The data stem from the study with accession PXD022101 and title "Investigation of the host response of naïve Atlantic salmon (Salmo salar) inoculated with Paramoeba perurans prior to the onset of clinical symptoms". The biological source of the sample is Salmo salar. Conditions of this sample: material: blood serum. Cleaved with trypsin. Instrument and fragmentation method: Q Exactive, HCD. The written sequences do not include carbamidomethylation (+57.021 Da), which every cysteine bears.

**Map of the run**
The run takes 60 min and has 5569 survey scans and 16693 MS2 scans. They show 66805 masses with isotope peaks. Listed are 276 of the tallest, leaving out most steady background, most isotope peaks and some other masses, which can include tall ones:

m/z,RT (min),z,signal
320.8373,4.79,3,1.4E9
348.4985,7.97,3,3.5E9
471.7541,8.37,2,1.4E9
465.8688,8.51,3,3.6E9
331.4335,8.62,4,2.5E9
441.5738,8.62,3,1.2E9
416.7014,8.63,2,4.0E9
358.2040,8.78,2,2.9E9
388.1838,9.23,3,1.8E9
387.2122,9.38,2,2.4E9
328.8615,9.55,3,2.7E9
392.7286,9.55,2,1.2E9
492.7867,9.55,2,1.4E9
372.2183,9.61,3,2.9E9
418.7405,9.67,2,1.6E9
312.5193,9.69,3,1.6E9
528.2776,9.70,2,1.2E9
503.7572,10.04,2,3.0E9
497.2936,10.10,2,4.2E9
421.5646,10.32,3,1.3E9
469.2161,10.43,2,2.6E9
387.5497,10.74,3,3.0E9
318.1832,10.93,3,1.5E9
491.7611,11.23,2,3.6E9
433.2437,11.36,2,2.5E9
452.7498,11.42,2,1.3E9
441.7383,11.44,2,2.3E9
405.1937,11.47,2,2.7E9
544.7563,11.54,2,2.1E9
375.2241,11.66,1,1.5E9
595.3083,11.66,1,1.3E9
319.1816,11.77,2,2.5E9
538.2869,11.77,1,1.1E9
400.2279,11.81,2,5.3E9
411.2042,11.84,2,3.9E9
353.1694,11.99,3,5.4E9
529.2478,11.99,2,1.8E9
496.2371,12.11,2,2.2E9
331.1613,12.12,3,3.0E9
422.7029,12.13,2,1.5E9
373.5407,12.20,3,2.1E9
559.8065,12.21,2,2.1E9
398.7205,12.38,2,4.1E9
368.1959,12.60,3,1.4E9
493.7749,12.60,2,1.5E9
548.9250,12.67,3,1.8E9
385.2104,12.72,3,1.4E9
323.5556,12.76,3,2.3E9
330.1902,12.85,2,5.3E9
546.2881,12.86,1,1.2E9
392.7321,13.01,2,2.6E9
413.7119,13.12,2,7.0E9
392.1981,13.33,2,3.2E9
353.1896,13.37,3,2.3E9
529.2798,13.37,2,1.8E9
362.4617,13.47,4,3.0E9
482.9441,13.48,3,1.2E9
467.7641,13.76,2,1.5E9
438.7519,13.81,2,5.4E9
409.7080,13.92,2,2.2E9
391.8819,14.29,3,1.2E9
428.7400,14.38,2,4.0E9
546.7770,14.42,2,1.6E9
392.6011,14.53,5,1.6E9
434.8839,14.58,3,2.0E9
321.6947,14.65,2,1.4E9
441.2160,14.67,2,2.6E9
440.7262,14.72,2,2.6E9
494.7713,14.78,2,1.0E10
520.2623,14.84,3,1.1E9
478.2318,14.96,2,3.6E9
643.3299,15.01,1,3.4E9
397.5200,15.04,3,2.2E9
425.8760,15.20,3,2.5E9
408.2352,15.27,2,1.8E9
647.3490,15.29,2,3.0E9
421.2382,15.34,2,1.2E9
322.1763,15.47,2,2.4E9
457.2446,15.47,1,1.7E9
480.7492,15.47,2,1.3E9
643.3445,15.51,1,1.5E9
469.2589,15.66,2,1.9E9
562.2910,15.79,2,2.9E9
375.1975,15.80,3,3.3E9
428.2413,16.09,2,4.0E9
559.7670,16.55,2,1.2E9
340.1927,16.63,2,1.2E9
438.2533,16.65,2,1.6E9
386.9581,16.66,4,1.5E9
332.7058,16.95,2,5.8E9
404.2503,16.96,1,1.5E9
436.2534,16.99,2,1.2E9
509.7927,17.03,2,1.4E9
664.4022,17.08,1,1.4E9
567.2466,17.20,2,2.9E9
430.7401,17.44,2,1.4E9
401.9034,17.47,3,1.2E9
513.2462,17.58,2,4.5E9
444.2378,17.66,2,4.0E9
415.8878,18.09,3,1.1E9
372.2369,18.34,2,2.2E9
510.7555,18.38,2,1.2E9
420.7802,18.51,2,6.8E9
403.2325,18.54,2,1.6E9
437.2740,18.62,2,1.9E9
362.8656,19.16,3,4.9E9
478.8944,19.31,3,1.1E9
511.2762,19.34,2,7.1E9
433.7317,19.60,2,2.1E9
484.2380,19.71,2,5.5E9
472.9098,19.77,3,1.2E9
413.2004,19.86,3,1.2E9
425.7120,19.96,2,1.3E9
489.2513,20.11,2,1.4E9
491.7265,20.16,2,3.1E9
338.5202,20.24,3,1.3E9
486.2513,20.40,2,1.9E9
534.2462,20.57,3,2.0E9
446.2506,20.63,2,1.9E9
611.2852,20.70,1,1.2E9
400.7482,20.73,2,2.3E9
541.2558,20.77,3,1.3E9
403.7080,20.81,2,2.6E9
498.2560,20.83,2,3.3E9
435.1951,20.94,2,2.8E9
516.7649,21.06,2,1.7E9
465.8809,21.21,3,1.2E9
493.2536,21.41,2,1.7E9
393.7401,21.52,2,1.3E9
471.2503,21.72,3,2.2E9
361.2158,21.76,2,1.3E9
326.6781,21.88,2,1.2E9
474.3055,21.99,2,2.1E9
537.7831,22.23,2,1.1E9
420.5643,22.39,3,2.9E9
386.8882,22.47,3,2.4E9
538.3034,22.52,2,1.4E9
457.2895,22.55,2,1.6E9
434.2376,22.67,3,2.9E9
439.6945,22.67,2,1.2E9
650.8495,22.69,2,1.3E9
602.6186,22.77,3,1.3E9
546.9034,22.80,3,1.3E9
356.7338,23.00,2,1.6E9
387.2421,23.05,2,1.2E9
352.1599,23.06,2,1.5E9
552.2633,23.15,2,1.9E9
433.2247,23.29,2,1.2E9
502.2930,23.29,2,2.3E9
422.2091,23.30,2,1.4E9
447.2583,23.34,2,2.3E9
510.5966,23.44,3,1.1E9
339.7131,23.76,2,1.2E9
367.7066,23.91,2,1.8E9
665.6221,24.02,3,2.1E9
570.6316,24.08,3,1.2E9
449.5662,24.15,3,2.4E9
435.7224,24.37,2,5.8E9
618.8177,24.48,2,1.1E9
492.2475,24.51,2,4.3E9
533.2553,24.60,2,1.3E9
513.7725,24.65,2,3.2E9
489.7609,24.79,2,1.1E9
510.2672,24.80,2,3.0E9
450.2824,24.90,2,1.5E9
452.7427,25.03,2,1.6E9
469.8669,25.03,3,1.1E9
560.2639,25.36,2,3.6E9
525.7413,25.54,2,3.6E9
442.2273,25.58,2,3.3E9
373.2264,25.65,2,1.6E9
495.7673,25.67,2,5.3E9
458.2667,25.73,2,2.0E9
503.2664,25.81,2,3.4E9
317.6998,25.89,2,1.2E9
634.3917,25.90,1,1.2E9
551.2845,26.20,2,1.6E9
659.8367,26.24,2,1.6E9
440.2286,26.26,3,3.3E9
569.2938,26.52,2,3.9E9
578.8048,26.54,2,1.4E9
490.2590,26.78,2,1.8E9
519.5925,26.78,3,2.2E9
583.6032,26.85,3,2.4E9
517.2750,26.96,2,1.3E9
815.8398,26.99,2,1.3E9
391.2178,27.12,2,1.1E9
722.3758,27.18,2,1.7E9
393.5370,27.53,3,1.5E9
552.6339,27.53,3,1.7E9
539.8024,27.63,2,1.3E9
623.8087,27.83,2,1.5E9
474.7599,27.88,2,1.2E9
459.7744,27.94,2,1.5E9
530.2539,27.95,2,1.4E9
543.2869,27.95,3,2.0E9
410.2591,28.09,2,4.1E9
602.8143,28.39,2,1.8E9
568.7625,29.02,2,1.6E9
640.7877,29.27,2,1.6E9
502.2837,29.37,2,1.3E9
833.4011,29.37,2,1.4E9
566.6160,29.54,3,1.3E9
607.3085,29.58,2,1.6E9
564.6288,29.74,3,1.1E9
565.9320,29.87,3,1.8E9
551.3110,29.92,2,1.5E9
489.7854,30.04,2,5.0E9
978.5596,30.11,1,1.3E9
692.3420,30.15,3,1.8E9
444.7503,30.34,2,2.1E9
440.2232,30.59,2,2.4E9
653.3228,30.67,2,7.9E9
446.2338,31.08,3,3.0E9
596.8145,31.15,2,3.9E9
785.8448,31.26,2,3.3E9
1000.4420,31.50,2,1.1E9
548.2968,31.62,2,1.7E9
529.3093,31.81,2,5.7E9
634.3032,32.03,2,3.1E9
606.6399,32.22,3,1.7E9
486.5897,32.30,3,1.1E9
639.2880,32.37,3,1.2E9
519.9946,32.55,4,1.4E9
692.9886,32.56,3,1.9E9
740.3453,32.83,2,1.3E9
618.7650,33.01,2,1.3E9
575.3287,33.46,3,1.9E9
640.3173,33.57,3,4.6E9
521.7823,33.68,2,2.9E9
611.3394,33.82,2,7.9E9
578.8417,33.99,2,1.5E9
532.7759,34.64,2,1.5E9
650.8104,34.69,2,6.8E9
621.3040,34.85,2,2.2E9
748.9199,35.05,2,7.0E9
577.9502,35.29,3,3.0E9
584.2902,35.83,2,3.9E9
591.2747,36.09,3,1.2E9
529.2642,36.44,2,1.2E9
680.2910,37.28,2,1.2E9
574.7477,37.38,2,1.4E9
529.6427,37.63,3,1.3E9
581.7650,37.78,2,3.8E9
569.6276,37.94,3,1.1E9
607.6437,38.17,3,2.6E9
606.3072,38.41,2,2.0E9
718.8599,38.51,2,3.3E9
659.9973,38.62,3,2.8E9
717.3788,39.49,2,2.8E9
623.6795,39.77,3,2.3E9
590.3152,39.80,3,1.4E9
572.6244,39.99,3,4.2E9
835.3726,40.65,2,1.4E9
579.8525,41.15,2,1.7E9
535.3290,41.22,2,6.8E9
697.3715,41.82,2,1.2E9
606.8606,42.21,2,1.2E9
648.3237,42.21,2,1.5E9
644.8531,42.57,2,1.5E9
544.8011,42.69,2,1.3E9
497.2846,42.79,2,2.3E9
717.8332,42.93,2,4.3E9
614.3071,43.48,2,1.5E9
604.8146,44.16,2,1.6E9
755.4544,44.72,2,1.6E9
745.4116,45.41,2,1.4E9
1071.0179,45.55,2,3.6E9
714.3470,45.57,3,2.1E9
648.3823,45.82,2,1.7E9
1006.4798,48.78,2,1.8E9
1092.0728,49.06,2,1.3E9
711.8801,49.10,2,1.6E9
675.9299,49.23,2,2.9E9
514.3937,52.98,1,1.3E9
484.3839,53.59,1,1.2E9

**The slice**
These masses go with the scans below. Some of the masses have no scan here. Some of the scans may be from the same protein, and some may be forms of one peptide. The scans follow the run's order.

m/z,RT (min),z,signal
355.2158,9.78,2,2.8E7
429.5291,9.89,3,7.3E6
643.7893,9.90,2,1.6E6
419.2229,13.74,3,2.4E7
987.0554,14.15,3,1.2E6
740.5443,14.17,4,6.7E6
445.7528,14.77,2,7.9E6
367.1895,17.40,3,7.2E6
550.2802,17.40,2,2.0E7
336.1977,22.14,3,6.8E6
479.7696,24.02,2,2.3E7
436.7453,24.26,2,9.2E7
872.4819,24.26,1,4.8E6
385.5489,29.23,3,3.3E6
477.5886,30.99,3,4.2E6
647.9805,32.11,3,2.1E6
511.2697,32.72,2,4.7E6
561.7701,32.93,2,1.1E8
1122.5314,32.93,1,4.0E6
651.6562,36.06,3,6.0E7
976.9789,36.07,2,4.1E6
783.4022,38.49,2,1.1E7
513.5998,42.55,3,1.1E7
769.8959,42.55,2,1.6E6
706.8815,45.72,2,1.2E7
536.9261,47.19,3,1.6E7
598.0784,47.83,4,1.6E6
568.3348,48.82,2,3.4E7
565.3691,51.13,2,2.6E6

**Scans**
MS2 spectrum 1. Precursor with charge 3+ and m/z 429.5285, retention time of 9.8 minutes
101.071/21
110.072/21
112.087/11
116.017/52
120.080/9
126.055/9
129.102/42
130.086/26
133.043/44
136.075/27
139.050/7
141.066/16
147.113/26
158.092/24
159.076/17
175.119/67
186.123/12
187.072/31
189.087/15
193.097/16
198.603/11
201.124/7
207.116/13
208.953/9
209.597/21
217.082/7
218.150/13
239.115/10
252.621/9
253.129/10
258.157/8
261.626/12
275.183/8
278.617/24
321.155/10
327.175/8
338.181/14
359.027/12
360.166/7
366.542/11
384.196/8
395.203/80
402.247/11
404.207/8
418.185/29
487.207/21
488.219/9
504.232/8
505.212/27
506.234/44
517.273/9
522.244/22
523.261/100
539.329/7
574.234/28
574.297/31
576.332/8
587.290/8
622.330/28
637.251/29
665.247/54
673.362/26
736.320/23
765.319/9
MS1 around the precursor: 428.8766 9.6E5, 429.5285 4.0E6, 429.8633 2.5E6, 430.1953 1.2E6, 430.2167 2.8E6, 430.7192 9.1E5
Candidate: RTCSCVQGYR [very strong]
Peak assignments: imm(Q) at 101.071; imm(R-NH3) at 112.087; imm(C(cam)) at 133.043; imm(Y) at 136.075; y1-NH3 at 158.092; y1 at 175.119; b3 2+ at 209.597; b2 at 258.157; y2-NH3 at 321.155; y2 at 338.181; y3 at 395.203; b3 at 418.185; b4-H2O at 487.207; y4-NH3 at 506.234; y4 at 523.261; y5 at 622.330; a5 at 637.251; b5 at 665.247
Looks chimeric with: GEVGDQVR (2+), giving b2 at 187.072; y3 at 402.247; y4 at 517.273; y5 at 574.297; y6 at 673.362

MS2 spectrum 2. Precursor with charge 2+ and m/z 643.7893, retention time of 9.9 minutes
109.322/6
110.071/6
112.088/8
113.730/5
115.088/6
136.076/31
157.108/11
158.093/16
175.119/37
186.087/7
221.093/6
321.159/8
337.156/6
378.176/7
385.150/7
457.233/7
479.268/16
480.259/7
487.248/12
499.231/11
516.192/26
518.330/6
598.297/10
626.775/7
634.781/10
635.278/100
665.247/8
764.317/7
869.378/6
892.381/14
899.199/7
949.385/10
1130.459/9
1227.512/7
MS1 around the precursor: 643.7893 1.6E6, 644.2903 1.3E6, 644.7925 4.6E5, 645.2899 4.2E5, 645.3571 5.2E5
Candidate: RTCSCVQGYR [very strong]
Peak assignments: imm(R-NH3) at 112.088; imm(Y) at 136.076; y1-H2O at 157.108; y1-NH3 at 158.093; y1 at 175.119; internal QG at 186.087; internal GY at 221.093; y2-NH3 at 321.159; y3-NH3 at 378.176; parent-H2O 2+ at 634.781; parent-NH3 2+ at 635.278; b5 at 665.247; b6 at 764.317; y7 at 869.378; b7 at 892.381; b8 at 949.385; y9 at 1130.459

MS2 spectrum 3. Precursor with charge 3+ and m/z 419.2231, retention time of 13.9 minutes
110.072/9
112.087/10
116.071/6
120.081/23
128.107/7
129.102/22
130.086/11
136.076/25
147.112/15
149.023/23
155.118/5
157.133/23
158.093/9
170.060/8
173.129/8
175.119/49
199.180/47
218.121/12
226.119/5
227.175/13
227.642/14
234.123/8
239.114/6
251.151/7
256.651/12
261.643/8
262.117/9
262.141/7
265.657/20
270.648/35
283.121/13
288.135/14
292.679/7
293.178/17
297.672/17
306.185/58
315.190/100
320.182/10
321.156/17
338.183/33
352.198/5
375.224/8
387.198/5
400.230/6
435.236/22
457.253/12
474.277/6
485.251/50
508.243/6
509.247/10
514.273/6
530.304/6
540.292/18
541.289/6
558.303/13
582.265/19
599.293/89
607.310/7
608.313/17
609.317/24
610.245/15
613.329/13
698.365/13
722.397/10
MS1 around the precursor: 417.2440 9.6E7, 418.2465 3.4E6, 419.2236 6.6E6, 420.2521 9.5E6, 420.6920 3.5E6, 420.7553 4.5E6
Candidate: RKDGTVNFYR [very strong]
Peak assignments: imm(R-NH3) at 112.087; imm(F) at 120.081; imm(Y) at 136.076; y1-NH3 at 158.093; y1 at 175.119; b5-H2O 2+ at 270.648; b6-H2O 2+ at 320.182; y2-NH3 at 321.156; y2 at 338.183; b3 at 400.230; b4 at 457.253; y3 at 485.251; a5 at 530.304; b5-H2O at 540.292; b5 at 558.303; y4-NH3 at 582.265; y4 at 599.293; y5 at 698.365

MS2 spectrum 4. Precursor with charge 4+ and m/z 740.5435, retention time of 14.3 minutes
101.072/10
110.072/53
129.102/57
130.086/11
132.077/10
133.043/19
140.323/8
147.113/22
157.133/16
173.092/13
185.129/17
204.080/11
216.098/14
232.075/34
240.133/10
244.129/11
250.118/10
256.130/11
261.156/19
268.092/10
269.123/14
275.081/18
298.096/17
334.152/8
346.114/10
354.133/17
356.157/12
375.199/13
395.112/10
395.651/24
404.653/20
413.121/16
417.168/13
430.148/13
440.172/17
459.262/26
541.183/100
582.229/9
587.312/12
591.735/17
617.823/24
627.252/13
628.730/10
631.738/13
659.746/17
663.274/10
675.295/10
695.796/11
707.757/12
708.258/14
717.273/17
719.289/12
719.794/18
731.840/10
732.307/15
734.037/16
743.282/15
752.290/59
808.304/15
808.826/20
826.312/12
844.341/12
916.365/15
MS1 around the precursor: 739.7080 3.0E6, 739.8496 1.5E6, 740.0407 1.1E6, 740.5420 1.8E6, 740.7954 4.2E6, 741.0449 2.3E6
Candidate: HCDQPSTATNCAIANGGCDHECQNNK [strong]
Peak assignments: imm(Q) at 101.072; imm(H) at 110.072; y1-H2O at 129.102; y1-NH3 at 130.086; imm(C(cam)) at 133.043; y1 at 147.113; internal AI-CO at 157.133; internal TA at 173.092; internal AI at 185.129; internal CA-CO at 204.080; internal TN at 216.098; internal CA at 232.075; y2-NH3 at 244.129; y2 at 261.156; internal NC at 275.081; b2 at 298.096; b6-H2O 2+ at 354.133; y3 at 375.199; b3-H2O at 395.112; b7-H2O 2+ at 404.653; b3 at 413.121; y11 3+ at 440.172; b4 at 541.183; y11 2+ at 659.746; y12-H2O 2+ at 707.757; y12-NH3 2+ at 708.258; b13-H2O 2+ at 719.794; y13-H2O 2+ at 743.282; y13 2+ at 752.290; b7-H2O at 808.304; y14 2+ at 808.826; b7 at 826.312; y15 2+ at 844.341

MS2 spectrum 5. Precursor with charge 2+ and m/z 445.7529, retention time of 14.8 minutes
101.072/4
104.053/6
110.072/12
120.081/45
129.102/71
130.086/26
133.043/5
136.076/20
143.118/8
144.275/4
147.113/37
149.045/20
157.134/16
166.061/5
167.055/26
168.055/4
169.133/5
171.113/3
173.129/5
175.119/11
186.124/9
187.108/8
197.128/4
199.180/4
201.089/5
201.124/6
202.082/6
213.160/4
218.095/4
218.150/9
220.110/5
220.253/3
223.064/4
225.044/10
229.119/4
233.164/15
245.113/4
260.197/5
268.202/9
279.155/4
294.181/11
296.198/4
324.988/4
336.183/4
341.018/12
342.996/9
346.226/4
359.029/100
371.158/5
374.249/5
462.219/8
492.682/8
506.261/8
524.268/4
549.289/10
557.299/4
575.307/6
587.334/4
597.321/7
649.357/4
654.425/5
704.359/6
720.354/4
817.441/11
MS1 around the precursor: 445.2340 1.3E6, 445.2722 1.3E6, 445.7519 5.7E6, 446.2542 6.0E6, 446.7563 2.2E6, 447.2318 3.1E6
Candidate: no confident match

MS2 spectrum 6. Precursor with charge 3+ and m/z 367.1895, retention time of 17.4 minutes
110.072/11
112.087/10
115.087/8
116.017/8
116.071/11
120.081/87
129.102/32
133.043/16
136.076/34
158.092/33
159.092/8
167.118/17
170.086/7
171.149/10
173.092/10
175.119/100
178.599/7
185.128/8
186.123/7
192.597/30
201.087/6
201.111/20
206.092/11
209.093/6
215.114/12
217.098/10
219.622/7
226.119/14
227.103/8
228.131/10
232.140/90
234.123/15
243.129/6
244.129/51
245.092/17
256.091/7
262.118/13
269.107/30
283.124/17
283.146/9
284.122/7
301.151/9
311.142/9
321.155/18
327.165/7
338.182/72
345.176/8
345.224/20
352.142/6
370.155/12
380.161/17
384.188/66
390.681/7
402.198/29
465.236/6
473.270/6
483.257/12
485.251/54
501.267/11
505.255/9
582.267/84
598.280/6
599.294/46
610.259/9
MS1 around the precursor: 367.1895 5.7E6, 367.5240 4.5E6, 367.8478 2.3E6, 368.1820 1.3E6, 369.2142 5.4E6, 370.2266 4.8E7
Relative to scan 3, this peptide measures about 156.10 Da lighter. The peaks in common include scan 3's y1, y2, y3 and y4. Shifted by that mass: that scan's b3 to 244.129 (b2 here), b4 to 301.151 (b3 here), b5 to 402.198 (b4 here).
Candidate: KDGTVNFYR [very strong]
Peak assignments: imm(R-NH3) at 112.087; imm(F) at 120.081; imm(Y) at 136.076; y1-NH3 at 158.092; y1 at 175.119; b4-H2O 2+ at 192.597; b2-H2O at 226.119; b2-NH3 at 227.103; internal NF-CO at 234.123; y3 2+ at 243.129; b2 at 244.129; internal NF at 262.118; b3-NH3 at 284.122; b3 at 301.151; y2-NH3 at 321.155; y2 at 338.182; b4-H2O at 384.188; b4 at 402.198; a5 at 473.270; b5-H2O at 483.257; y3 at 485.251; b5 at 501.267; y4-NH3 at 582.267; b6-NH3 at 598.280; y4 at 599.294

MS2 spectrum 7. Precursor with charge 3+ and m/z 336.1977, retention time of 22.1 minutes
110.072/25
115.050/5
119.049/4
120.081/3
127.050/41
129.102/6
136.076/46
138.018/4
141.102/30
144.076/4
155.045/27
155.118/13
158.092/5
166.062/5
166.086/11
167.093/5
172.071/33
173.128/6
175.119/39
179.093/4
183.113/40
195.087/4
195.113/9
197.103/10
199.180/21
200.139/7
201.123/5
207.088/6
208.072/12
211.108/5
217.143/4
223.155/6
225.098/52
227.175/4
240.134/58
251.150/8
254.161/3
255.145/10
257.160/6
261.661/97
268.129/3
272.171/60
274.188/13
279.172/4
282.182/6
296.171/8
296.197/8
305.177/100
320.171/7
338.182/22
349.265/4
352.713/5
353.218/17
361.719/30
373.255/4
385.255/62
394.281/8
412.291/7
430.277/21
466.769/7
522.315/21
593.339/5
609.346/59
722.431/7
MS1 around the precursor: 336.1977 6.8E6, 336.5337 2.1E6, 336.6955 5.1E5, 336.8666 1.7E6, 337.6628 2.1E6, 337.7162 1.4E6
Candidate: GNIISHLPR [very strong]
Peak assignments: imm(H) at 110.072; a2 at 144.076; b2-NH3 at 155.045; y1-NH3 at 158.092; b2 at 172.071; internal IS-CO at 173.128; y1 at 175.119; internal IS-H2O at 183.113; internal SH-CO at 197.103; internal II-CO at 199.180; internal IS at 201.123; internal SH-H2O at 207.088; internal HL-CO at 223.155; internal SH at 225.098; internal II at 227.175; internal HL at 251.150; y2-H2O at 254.161; y2-NH3 at 255.145; a3 at 257.160; y4 2+ at 261.661; b3-NH3 at 268.129; y2 at 272.171; y5-H2O 2+ at 296.171; y5 2+ at 305.177; internal ISH-H2O at 320.171; internal ISH at 338.182; y6-H2O 2+ at 352.713; y6 2+ at 361.719; y3 at 385.255; y8-NH3 2+ at 466.769; y4 at 522.315; y5 at 609.346; y6 at 722.431

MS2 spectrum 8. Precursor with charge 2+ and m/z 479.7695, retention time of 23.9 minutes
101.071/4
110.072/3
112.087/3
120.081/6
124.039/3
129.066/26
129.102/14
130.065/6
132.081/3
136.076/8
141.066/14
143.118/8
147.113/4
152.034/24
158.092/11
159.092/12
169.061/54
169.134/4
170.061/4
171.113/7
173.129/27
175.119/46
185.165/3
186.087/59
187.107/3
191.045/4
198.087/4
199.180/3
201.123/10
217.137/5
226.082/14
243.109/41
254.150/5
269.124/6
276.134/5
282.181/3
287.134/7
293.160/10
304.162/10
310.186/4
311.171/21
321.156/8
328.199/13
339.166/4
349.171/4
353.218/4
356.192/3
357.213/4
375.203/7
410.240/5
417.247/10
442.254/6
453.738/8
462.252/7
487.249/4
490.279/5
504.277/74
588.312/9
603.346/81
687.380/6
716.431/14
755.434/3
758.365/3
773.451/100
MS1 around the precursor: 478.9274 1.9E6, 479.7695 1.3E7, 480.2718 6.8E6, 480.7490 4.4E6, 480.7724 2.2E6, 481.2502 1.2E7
Candidate: GQGLVSLER [very strong]
Peak assignments: imm(Q) at 101.071; imm(R-NH3) at 112.087; internal GL-CO at 143.118; a2 at 158.092; b2-NH3 at 169.061; internal GL at 171.113; internal SL-CO at 173.129; y1 at 175.119; b2 at 186.087; internal VS at 187.107; internal SL at 201.123; b3-NH3 at 226.082; b3 at 243.109; y2-NH3 at 287.134; y2 at 304.162; a4 at 328.199; b4-NH3 at 339.166; b4 at 356.192; internal GLVS at 357.213; y3 at 417.247; y8-H2O 2+ at 442.254; y4-NH3 at 487.249; y4 at 504.277; y5 at 603.346; y6 at 716.431; y7 at 773.451

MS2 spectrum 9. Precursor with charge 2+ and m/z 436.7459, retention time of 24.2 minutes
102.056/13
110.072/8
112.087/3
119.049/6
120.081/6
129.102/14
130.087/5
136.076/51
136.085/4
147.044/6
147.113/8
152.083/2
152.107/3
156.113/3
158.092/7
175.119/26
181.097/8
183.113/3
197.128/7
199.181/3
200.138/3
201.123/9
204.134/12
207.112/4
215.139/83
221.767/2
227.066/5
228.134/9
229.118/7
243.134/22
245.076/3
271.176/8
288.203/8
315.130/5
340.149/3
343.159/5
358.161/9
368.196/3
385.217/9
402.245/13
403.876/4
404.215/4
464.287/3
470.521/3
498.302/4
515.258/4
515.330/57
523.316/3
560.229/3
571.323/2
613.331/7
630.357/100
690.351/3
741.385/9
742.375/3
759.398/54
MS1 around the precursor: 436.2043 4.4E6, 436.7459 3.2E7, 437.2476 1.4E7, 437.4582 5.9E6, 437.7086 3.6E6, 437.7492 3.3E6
Candidate: LEDLNLR [very strong]
Peak assignments: imm(E) at 102.056; imm(R-NH3) at 112.087; y1-NH3 at 158.092; y1 at 175.119; internal LN-CO at 200.138; internal DL-CO at 201.123; a2 at 215.139; internal ED-H2O at 227.066; internal LN at 228.134; internal DL at 229.118; b2 at 243.134; internal ED at 245.076; y2-NH3 at 271.176; y2 at 288.203; b3-H2O at 340.149; internal DLN at 343.159; b3 at 358.161; y3-NH3 at 385.217; y3 at 402.245; y4-NH3 at 498.302; y4 at 515.330; y5-NH3 at 613.331; y5 at 630.357; y6-H2O at 741.385; y6-NH3 at 742.375; y6 at 759.398

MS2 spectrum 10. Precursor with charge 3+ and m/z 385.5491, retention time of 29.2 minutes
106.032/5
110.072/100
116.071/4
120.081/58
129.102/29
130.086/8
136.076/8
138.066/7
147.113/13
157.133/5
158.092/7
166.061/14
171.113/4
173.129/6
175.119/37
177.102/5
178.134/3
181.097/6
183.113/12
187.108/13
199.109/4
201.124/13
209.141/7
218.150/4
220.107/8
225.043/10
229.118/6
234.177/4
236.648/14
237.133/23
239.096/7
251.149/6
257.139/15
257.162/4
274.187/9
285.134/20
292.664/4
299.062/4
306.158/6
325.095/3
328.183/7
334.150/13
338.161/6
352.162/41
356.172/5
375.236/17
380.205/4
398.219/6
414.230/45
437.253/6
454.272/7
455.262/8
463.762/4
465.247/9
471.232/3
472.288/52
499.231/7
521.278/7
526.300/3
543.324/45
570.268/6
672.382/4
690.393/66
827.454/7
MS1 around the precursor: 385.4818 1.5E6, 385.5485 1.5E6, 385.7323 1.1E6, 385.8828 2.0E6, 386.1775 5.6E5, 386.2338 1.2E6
Candidate: LDVHFAPTVR [very strong]
Peak assignments: imm(H) at 110.072; imm(F) at 120.081; y1-NH3 at 158.092; internal PT-CO at 171.113; y1 at 175.119; internal PT-H2O at 181.097; internal PT at 199.109; a2 at 201.124; internal VH-CO at 209.141; b2 at 229.118; y4 2+ at 236.648; internal VH at 237.133; internal HF-CO at 257.139; y2-NH3 at 257.162; y2 at 274.187; internal HF at 285.134; b3 at 328.183; internal DVH at 352.162; internal HFA at 356.172; y3 at 375.236; y7 2+ at 414.230; a4 at 437.253; y4-H2O at 454.272; y4-NH3 at 455.262; y8 2+ at 463.762; b4 at 465.247; y4 at 472.288; internal DVHF at 499.231; y9 2+ at 521.278; y5-NH3 at 526.300; y5 at 543.324; y6-H2O at 672.382; y6 at 690.393; y7 at 827.454

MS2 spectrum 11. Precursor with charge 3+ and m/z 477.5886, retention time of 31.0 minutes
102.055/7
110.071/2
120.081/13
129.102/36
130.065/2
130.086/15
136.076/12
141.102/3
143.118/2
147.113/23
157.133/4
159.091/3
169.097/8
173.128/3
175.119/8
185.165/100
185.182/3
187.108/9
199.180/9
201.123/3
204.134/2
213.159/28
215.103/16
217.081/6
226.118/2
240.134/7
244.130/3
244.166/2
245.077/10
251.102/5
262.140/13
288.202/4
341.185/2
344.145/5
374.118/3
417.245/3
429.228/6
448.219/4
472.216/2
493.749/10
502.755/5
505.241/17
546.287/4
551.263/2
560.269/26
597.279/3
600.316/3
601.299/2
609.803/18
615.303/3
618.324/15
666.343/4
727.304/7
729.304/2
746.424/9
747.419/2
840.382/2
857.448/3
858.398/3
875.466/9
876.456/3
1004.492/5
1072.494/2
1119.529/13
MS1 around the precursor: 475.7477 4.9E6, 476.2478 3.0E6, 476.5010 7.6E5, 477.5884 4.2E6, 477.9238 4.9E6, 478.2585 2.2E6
Candidate: VLVDEEKLGWDK [very strong]
Peak assignments: imm(E) at 102.055; y1-H2O at 129.102; y1-NH3 at 130.086; y1 at 147.113; imm(W) at 159.091; a2 at 185.165; internal VD-CO at 187.108; b2 at 213.159; internal VD at 215.103; internal DE-CO at 217.081; y2-H2O at 244.130; internal DE at 245.077; y2 at 262.140; internal VDE at 344.145; internal DEE at 374.118; y7-H2O 2+ at 429.228; y3 at 448.219; internal LGWD at 472.216; y8-H2O 2+ at 493.749; y8 2+ at 502.755; y4 at 505.241; y9-H2O 2+ at 551.263; y9 2+ at 560.269; y5-H2O at 600.316; y5-NH3 at 601.299; y10 2+ at 609.803; y5 at 618.324; y11 2+ at 666.343; y6 at 746.424; y7-H2O at 857.448; y7 at 875.466; y9 at 1119.529

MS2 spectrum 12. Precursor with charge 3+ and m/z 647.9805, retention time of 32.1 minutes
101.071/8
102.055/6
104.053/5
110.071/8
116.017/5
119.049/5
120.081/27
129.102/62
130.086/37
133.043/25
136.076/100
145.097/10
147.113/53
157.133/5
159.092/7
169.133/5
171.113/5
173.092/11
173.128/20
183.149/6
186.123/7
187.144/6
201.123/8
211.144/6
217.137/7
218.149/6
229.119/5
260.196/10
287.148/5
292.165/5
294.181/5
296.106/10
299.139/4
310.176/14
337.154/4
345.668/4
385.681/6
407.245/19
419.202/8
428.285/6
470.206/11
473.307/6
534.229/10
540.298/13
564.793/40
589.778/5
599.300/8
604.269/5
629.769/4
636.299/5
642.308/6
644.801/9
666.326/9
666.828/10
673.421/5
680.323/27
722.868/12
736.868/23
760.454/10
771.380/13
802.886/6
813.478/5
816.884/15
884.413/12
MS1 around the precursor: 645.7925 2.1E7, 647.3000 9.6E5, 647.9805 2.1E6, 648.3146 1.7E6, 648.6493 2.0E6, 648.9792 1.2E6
Candidate: FRDDRPLIDCAICYK [very strong]
Peak assignments: imm(F) at 120.081; y1-H2O at 129.102; y1-NH3 at 130.086; imm(C(cam)) at 133.043; imm(Y) at 136.076; y1 at 147.113; internal PL-CO at 183.149; internal ID-CO at 201.123; internal PL at 211.144; internal ID at 229.119; b2-NH3 at 287.148; y2-H2O at 292.165; y2 at 310.176; b5-NH3 2+ at 337.154; b5 2+ at 345.668; b6-NH3 2+ at 385.681; b3 at 419.202; y3 at 470.206; b4 at 534.229; b9 2+ at 564.793; b10-NH3 2+ at 636.299; parent-NH3 3+ at 642.308; b10 2+ at 644.801; b11 2+ at 680.323; b12 2+ at 736.868; b13 2+ at 816.884

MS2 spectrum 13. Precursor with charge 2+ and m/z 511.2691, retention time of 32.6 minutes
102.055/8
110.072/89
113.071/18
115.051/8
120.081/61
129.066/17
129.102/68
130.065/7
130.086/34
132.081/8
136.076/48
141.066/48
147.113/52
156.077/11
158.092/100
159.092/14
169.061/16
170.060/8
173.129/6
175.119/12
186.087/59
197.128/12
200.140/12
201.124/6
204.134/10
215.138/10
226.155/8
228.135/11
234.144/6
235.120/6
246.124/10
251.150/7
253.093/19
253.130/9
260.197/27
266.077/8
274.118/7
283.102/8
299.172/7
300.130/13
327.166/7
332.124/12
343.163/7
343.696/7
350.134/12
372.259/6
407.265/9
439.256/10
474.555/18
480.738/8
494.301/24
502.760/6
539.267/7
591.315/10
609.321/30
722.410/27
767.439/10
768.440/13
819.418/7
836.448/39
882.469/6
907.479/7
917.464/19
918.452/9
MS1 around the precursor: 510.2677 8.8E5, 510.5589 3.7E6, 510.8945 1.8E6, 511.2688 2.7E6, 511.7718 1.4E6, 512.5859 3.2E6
Candidate: NANIDSFLK [very strong]
Peak assignments: imm(F) at 120.081; y1-H2O at 129.102; y1-NH3 at 130.086; y1 at 147.113; a2 at 158.092; b2-NH3 at 169.061; b2 at 186.087; internal NI-CO at 200.140; internal NI at 228.135; y2 at 260.197; b3-NH3 at 283.102; internal ANI at 299.172; b3 at 300.130; internal DSF-H2O at 332.124; internal NID at 343.163; internal DSF at 350.134; y3 at 407.265; y4 at 494.301; parent-NH3 2+ at 502.760; y5-H2O at 591.315; y5 at 609.321; y6 at 722.410; y7-NH3 at 819.418; y7 at 836.448; y8 at 907.479

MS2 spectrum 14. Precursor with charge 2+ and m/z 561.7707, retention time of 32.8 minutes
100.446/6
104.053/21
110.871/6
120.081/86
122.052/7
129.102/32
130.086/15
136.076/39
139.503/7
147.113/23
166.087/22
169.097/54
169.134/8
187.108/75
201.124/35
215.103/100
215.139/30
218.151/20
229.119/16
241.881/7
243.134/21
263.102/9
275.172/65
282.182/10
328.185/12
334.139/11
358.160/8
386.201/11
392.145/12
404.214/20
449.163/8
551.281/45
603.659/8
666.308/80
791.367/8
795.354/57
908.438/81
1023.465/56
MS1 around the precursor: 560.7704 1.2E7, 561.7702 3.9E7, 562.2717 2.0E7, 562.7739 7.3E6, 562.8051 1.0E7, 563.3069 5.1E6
Candidate: VDLEDFEGAK [very strong]
Peak assignments: imm(F) at 120.081; y1-H2O at 129.102; y1-NH3 at 130.086; y1 at 147.113; a2 at 187.108; y2-NH3 at 201.124; b2 at 215.103; internal LE-CO at 215.139; y2 at 218.151; internal DL at 229.119; internal LE at 243.134; internal DF at 263.102; y3 at 275.172; b3 at 328.185; internal FEG at 334.139; internal DLE at 358.160; y4-H2O at 386.201; internal EDF at 392.145; y4 at 404.214; y5 at 551.281; y6 at 666.308; y7 at 795.354; y8 at 908.438; y9 at 1023.465

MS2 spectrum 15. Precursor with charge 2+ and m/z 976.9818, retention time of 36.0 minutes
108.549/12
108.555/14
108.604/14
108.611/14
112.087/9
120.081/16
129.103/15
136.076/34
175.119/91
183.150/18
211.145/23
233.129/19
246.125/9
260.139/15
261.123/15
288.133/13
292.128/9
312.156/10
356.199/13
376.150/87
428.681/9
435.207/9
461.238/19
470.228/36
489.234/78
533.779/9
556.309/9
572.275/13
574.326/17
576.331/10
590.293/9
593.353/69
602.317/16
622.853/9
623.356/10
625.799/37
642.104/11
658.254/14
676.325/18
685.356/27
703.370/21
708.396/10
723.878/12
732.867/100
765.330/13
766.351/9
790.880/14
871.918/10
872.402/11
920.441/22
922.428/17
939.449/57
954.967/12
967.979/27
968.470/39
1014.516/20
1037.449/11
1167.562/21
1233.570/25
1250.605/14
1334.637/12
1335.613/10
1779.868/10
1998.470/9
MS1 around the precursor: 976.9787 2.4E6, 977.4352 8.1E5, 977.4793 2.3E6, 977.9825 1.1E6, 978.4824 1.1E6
Candidate: LPYDITPVDCADVYRR [very strong]
Peak assignments: imm(R-NH3) at 112.087; imm(Y) at 136.076; y1 at 175.119; a2 at 183.150; b2 at 211.145; internal PY-CO at 233.129; internal PY at 261.123; internal PVD at 312.156; b3-H2O at 356.199; internal PYD at 376.150; a4 at 461.238; b4 at 489.234; a5 at 574.326; y4-NH3 at 576.331; y4 at 593.353; b5 at 602.317; y10 2+ at 625.799; internal PVDCAD at 658.254; y11 2+ at 676.325; b6-H2O at 685.356; b6 at 703.370; y12 2+ at 732.867; y14 2+ at 871.918; y15 2+ at 920.441; y7-NH3 at 922.428; y7 at 939.449; parent-H2O 2+ at 967.979; parent-NH3 2+ at 968.470; b9 at 1014.516; y8-NH3 at 1037.449; y10-NH3 at 1233.570; y10 at 1250.605; y11-NH3 at 1334.637

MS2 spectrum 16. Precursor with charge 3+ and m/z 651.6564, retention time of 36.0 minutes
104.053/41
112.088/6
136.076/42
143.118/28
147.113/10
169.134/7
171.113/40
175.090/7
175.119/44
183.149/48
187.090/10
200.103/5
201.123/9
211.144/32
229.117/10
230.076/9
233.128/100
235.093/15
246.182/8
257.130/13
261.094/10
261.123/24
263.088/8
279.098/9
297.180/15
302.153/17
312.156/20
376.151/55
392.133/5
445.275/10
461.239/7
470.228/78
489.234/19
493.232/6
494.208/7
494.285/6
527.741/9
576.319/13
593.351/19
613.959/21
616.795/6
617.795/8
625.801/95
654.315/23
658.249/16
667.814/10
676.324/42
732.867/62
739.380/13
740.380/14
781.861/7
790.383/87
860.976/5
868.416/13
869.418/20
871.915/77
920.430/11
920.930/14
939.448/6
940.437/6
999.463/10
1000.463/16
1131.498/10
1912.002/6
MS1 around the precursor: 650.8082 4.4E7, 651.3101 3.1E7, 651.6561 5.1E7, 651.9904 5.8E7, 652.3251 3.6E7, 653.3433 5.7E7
Same neutral mass as scan 15, in a different charge state and at about the same time. Recurring here: scan 15's b4, y1, y4, y7, y10 2+, y11 2+, y12 2+ and y14 2+.
Candidate: LPYDITPVDCADVYRR [very strong]
Peak assignments: imm(R-NH3) at 112.088; imm(Y) at 136.076; y1 at 175.119; a2 at 183.149; internal DI-CO at 201.123; b2 at 211.144; internal DI at 229.117; internal PY-CO at 233.128; internal PY at 261.123; internal YD at 279.098; y4 2+ at 297.180; internal PVD at 312.156; internal PYD at 376.151; a4 at 461.239; y7 2+ at 470.228; b4 at 489.234; internal YDIT at 493.232; y3 at 494.285; y8 2+ at 527.741; y4 at 593.351; y15 3+ at 613.959; y10-H2O 2+ at 616.795; y10 2+ at 625.801; internal PVDCAD at 658.249; y11-NH3 2+ at 667.814; y11 2+ at 676.324; y12 2+ at 732.867; y13-NH3 2+ at 781.861; y13 2+ at 790.383; y14 2+ at 871.915; y7 at 939.448

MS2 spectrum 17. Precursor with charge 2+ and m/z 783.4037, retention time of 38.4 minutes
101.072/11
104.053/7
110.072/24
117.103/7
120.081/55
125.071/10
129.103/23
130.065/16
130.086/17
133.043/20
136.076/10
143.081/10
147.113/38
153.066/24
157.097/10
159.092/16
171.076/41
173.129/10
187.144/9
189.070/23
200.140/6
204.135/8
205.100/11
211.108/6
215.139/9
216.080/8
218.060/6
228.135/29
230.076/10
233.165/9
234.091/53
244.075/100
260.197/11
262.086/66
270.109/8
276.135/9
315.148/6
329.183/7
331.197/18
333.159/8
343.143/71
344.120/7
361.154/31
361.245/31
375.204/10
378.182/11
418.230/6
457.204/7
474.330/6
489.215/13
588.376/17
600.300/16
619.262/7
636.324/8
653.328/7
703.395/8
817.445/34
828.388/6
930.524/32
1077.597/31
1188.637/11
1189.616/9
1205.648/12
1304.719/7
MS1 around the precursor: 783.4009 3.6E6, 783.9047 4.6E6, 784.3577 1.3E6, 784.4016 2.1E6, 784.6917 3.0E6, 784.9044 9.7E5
Candidate: CTVQFINDNITIK [very strong]
Peak assignments: imm(Q) at 101.072; imm(F) at 120.081; y1-H2O at 129.103; y1-NH3 at 130.086; a1 at 133.043; y1 at 147.113; internal IT-CO at 187.144; internal VQ-CO at 200.140; internal IT at 215.139; internal VQ at 228.135; internal ND at 230.076; a2 at 234.091; b2-H2O at 244.075; y2 at 260.197; b2 at 262.086; internal QF at 276.135; internal TVQ at 329.183; a3 at 333.159; b3-H2O at 343.143; internal NDN at 344.120; b3 at 361.154; y3 at 361.245; internal VQF at 375.204; internal INDN at 457.204; y4 at 474.330; b4 at 489.215; y5 at 588.376; b5-NH3 at 619.262; y6 at 703.395; y7 at 817.445; y8 at 930.524; y9 at 1077.597; y10-NH3 at 1188.637; y10 at 1205.648; y11 at 1304.719

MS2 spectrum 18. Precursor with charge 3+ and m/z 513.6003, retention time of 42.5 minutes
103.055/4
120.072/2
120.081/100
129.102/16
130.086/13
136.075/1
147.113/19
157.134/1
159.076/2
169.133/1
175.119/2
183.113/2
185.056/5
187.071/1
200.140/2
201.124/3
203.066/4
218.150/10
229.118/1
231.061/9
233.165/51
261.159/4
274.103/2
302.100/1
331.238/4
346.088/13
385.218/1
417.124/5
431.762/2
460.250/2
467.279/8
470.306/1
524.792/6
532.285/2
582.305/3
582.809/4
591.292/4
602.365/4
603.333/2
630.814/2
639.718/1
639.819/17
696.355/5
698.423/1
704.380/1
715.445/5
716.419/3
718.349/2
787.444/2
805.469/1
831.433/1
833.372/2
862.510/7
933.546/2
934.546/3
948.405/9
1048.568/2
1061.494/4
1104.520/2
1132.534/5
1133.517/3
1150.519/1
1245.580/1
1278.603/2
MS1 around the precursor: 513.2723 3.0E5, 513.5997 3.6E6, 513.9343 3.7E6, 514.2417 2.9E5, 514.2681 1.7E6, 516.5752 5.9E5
Candidate: FIDDDAFIRDIAK [very strong]
Peak assignments: imm(F) at 120.081; y1-H2O at 129.102; y1-NH3 at 130.086; y1 at 147.113; internal DA-CO at 159.076; internal DA at 187.071; y2-H2O at 200.140; y2-NH3 at 201.124; internal DD-CO at 203.066; y2 at 218.150; internal ID at 229.118; internal DD at 231.061; a2 at 233.165; b2 at 261.159; internal DDA at 302.100; y3 at 331.238; internal DDD at 346.088; internal IRD at 385.218; internal DDDA at 417.124; y7 2+ at 431.762; y8 2+ at 467.279; y9 2+ at 524.792; internal FIRD at 532.285; y10 2+ at 582.305; y10 2+ isotope at 582.809; y5 at 602.365; y11-H2O 2+ at 630.814; y11 2+ at 639.819; y12 2+ at 696.355; y6-NH3 at 698.423; y6 at 715.445; y7 at 862.510; y8 at 933.546; y9 at 1048.568

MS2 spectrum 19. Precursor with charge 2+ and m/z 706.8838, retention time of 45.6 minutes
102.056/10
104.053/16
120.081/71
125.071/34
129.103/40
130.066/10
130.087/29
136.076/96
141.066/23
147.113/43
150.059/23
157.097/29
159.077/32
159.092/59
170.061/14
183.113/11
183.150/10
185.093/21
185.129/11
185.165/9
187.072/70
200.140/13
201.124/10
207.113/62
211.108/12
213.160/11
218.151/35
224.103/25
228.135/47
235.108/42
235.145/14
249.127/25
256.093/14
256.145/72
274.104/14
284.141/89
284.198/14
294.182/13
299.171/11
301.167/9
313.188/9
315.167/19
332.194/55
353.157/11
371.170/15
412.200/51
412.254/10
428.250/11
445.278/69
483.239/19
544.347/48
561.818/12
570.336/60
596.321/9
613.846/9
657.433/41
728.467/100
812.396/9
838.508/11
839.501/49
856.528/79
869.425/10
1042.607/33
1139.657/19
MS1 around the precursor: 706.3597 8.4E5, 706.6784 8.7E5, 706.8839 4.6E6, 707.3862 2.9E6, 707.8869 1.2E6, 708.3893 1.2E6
Candidate: GESPWQALVLNAK [strong]
Peak assignments: imm(E) at 102.056; y1-H2O at 129.103; y1-NH3 at 130.087; y1 at 147.113; internal SP-CO at 157.097; a2 at 159.077; imm(W) at 159.092; internal SP at 185.093; internal AL at 185.129; internal LV-CO at 185.165; b2 at 187.072; y2-H2O at 200.140; y2-NH3 at 201.124; internal LV at 213.160; y2 at 218.151; internal LN at 228.135; b3-H2O at 256.093; internal PW-CO at 256.145; b3 at 274.104; internal PW at 284.141; internal ALV at 284.198; internal LNA at 299.171; internal QAL at 313.188; y3-NH3 at 315.167; y3 at 332.194; internal SPW at 371.170; internal PWQ at 412.200; internal QALV at 412.254; y4-NH3 at 428.250; y4 at 445.278; internal PWQA at 483.239; y5 at 544.347; y10-NH3 2+ at 561.818; y10 2+ at 570.336; internal PWQAL at 596.321; y11 2+ at 613.846; y6 at 657.433; y7 at 728.467; y8-NH3 at 839.501; y8 at 856.528; b8 at 869.425; y9 at 1042.607; y10 at 1139.657

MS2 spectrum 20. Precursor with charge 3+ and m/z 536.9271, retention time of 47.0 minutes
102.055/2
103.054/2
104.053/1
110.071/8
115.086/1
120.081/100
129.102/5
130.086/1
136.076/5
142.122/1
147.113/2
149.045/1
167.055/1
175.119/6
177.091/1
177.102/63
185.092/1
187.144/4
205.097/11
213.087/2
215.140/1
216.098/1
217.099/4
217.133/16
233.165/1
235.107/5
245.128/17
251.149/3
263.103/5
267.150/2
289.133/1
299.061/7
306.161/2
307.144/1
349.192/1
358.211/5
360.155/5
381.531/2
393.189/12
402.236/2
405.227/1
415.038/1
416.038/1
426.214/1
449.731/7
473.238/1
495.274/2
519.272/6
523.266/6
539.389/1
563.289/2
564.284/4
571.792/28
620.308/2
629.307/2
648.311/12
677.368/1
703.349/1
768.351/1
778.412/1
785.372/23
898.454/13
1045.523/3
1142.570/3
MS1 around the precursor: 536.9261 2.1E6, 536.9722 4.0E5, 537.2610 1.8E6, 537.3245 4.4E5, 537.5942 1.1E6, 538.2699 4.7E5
Candidate: GFFDPFLHENVMR [very strong]
Peak assignments: imm(E) at 102.055; imm(M) at 104.053; imm(H) at 110.071; imm(F) at 120.081; y1 at 175.119; a2 at 177.102; internal DP-CO at 185.092; b2 at 205.097; internal DP at 213.087; internal PF-CO at 217.133; internal FD-CO at 235.107; internal PF at 245.128; internal LH at 251.149; internal FD at 263.103; y2-NH3 at 289.133; y2 at 306.161; internal PFL at 358.211; internal FDP at 360.155; y6 2+ at 393.189; y3 at 405.227; y7 2+ at 449.731; internal DPFL at 473.238; internal PFLH at 495.274; y4 at 519.272; y8 2+ at 523.266; y9 2+ at 571.792; y10 2+ at 629.307; y5 at 648.311; y6-NH3 at 768.351; y6 at 785.372; y7 at 898.454; y8 at 1045.523; y9 at 1142.570

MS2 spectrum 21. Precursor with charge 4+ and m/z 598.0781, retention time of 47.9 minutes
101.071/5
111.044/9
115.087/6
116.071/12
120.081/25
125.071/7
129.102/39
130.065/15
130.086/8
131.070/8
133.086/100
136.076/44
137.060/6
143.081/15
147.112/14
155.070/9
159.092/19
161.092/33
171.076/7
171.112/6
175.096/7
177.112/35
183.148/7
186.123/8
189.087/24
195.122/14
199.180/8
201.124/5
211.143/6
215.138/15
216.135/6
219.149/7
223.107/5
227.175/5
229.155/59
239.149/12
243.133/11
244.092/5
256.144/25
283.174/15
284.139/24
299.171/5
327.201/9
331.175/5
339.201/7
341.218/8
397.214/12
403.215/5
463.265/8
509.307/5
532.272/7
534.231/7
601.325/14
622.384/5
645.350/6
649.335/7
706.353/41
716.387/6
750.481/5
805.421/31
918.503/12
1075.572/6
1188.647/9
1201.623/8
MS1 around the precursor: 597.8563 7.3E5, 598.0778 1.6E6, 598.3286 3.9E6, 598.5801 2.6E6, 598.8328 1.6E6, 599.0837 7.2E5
Candidate: TSYSKPIQGLLPWLVGGEMGKK [strong]
Peak assignments: imm(Q) at 101.071; y1-H2O at 129.102; y1-NH3 at 130.086; imm(Y) at 136.076; y1 at 147.112; imm(W) at 159.092; a2 at 161.092; b2-H2O at 171.076; b2 at 189.087; internal GGE at 244.092; b5 2+ at 284.139; internal IQG at 299.171; internal LVGG at 327.201; internal PIQ at 339.201; y8 2+ at 403.215; y4 at 463.265; internal PIQGL at 509.307; y11 2+ at 601.325; y6 at 649.335; y7 at 706.353; y8 at 805.421; y9 at 918.503; b10 at 1075.572; b11 at 1188.647; y11 at 1201.623

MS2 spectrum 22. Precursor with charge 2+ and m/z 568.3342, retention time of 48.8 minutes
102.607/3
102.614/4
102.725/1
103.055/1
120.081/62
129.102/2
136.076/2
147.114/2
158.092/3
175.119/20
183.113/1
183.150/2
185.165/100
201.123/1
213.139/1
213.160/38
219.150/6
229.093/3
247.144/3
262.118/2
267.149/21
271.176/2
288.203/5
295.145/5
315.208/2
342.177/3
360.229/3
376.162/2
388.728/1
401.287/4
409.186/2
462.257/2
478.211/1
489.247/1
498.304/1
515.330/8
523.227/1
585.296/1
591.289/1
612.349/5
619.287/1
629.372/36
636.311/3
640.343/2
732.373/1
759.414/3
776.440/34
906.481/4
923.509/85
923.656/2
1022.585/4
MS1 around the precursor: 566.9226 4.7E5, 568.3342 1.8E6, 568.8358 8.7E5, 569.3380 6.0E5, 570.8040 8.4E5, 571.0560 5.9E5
Candidate: LVFFNNLLR [very strong]
Peak assignments: imm(F) at 120.081; y1-NH3 at 158.092; y1 at 175.119; a2 at 185.165; b2 at 213.160; internal VF-CO at 219.150; internal NN at 229.093; internal VF at 247.144; internal FN at 262.118; internal FF-CO at 267.149; y2-NH3 at 271.176; y2 at 288.203; internal FF at 295.145; internal NNL at 342.177; b3 at 360.229; internal FNN at 376.162; y6 2+ at 388.728; y3 at 401.287; internal FFN at 409.186; y7 2+ at 462.257; internal FNNL at 489.247; y4-NH3 at 498.304; y4 at 515.330; internal FFNN at 523.227; y5-NH3 at 612.349; y5 at 629.372; y6-NH3 at 759.414; y6 at 776.440; y7-NH3 at 906.481; y7 at 923.509; y8 at 1022.585

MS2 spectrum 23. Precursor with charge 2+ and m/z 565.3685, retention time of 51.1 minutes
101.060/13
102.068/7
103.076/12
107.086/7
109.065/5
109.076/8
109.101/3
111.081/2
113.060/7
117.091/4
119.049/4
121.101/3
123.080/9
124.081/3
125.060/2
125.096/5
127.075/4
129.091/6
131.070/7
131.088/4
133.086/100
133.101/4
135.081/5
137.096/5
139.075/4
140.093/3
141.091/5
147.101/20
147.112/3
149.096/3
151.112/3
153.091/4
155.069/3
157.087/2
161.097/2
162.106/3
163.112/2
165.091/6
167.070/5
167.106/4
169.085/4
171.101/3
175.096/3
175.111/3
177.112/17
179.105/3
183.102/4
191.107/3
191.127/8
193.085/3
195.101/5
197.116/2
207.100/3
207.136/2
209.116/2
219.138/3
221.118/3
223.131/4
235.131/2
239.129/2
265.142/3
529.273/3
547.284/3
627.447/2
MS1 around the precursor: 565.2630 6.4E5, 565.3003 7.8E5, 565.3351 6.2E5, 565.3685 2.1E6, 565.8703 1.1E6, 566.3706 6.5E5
Candidate: no confident match

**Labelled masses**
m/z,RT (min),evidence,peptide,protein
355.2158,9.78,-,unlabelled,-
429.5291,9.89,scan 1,RTCSCVQGYR,proc
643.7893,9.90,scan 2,RTCSCVQGYR,proc
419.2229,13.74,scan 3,RKDGTVNFYR,MFAP4
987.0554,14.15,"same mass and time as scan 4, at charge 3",HCDQPSTATNCAIANGGCDHECQNNK,proc
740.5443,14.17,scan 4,HCDQPSTATNCAIANGGCDHECQNNK,proc
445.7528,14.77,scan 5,unlabelled,-
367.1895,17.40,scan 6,KDGTVNFYR,MFAP4
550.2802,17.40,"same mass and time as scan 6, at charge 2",KDGTVNFYR,MFAP4
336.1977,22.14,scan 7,GNIISHLPR,Carboxypeptidase N subunit 2 (A0A1S3QZ02)
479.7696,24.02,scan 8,GQGLVSLER,Carboxypeptidase N subunit 2 (A0A1S3QZ02)
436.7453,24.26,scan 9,LEDLNLR,Carboxypeptidase N subunit 2 (A0A1S3QZ02)
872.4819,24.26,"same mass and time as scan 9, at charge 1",LEDLNLR,Carboxypeptidase N subunit 2 (A0A1S3QZ02)
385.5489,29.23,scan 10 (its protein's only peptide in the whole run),LDVHFAPTVR,Cell adhesion molecule 4 isoform X1 (A0ABM3EUB7) (rests on one peptide)
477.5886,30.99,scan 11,VLVDEEKLGWDK,a variant or close relative of pygma
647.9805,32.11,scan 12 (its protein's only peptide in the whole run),FRDDRPLIDCAICYK,Retinoic acid receptor responder protein 2 (A0A1S3Q8W9) (rests on one peptide)
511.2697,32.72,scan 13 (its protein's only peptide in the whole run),NANIDSFLK,Perforin-1-like (A0A1S3LHF2) (rests on one peptide)
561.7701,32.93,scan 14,VDLEDFEGAK,MFAP4
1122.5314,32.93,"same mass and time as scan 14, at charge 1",VDLEDFEGAK,MFAP4
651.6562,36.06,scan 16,LPYDITPVDCADVYRR,MFAP4
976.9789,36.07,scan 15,LPYDITPVDCADVYRR,MFAP4
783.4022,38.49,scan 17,CTVQFINDNITIK,Carboxypeptidase N subunit 2 (A0A1S3QZ02)
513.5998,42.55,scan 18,FIDDDAFIRDIAK,pygma
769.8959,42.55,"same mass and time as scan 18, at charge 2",FIDDDAFIRDIAK,pygma
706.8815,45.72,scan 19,GESPWQALVLNAK,proc
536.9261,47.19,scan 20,GFFDPFLHENVMR,Carboxypeptidase N subunit 2 (A0A1S3QZ02)
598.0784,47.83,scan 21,TSYSKPIQGLLPWLVGGEMGKK,proc
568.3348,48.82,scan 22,LVFFNNLLR,Carboxypeptidase N subunit 2 (A0A1S3QZ02)
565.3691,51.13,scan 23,unlabelled,-

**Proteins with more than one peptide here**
- Scans 1, 2, 4, 19 and 21: 4 peptides of Vitamin K-dependent protein C (proc, A0A1S3LUK3). These scans cover residues 118-143, 148-157 and 181-215 of its 429 residues.
- Scans 3, 6, 14, 15 and 16: 4 peptides of Microfibril-associated glycoprotein 4 (MFAP4, B5XCK0). These scans cover residues 18-33, 75-84 and 120-129 of its 240 residues.
- Scans 7, 8, 9, 17, 20 and 22: 6 peptides of Carboxypeptidase N subunit 2 (zgc:153913, A0A1S3QZ02). These scans cover residues 83-91, 160-168, 248-254, 382-394, 436-444 and 474-486 of its 532 residues.
- Scans 11 and 18: 2 peptides of Alpha-1,4 glucan phosphorylase (pygma, B5DG55) or of its close relatives.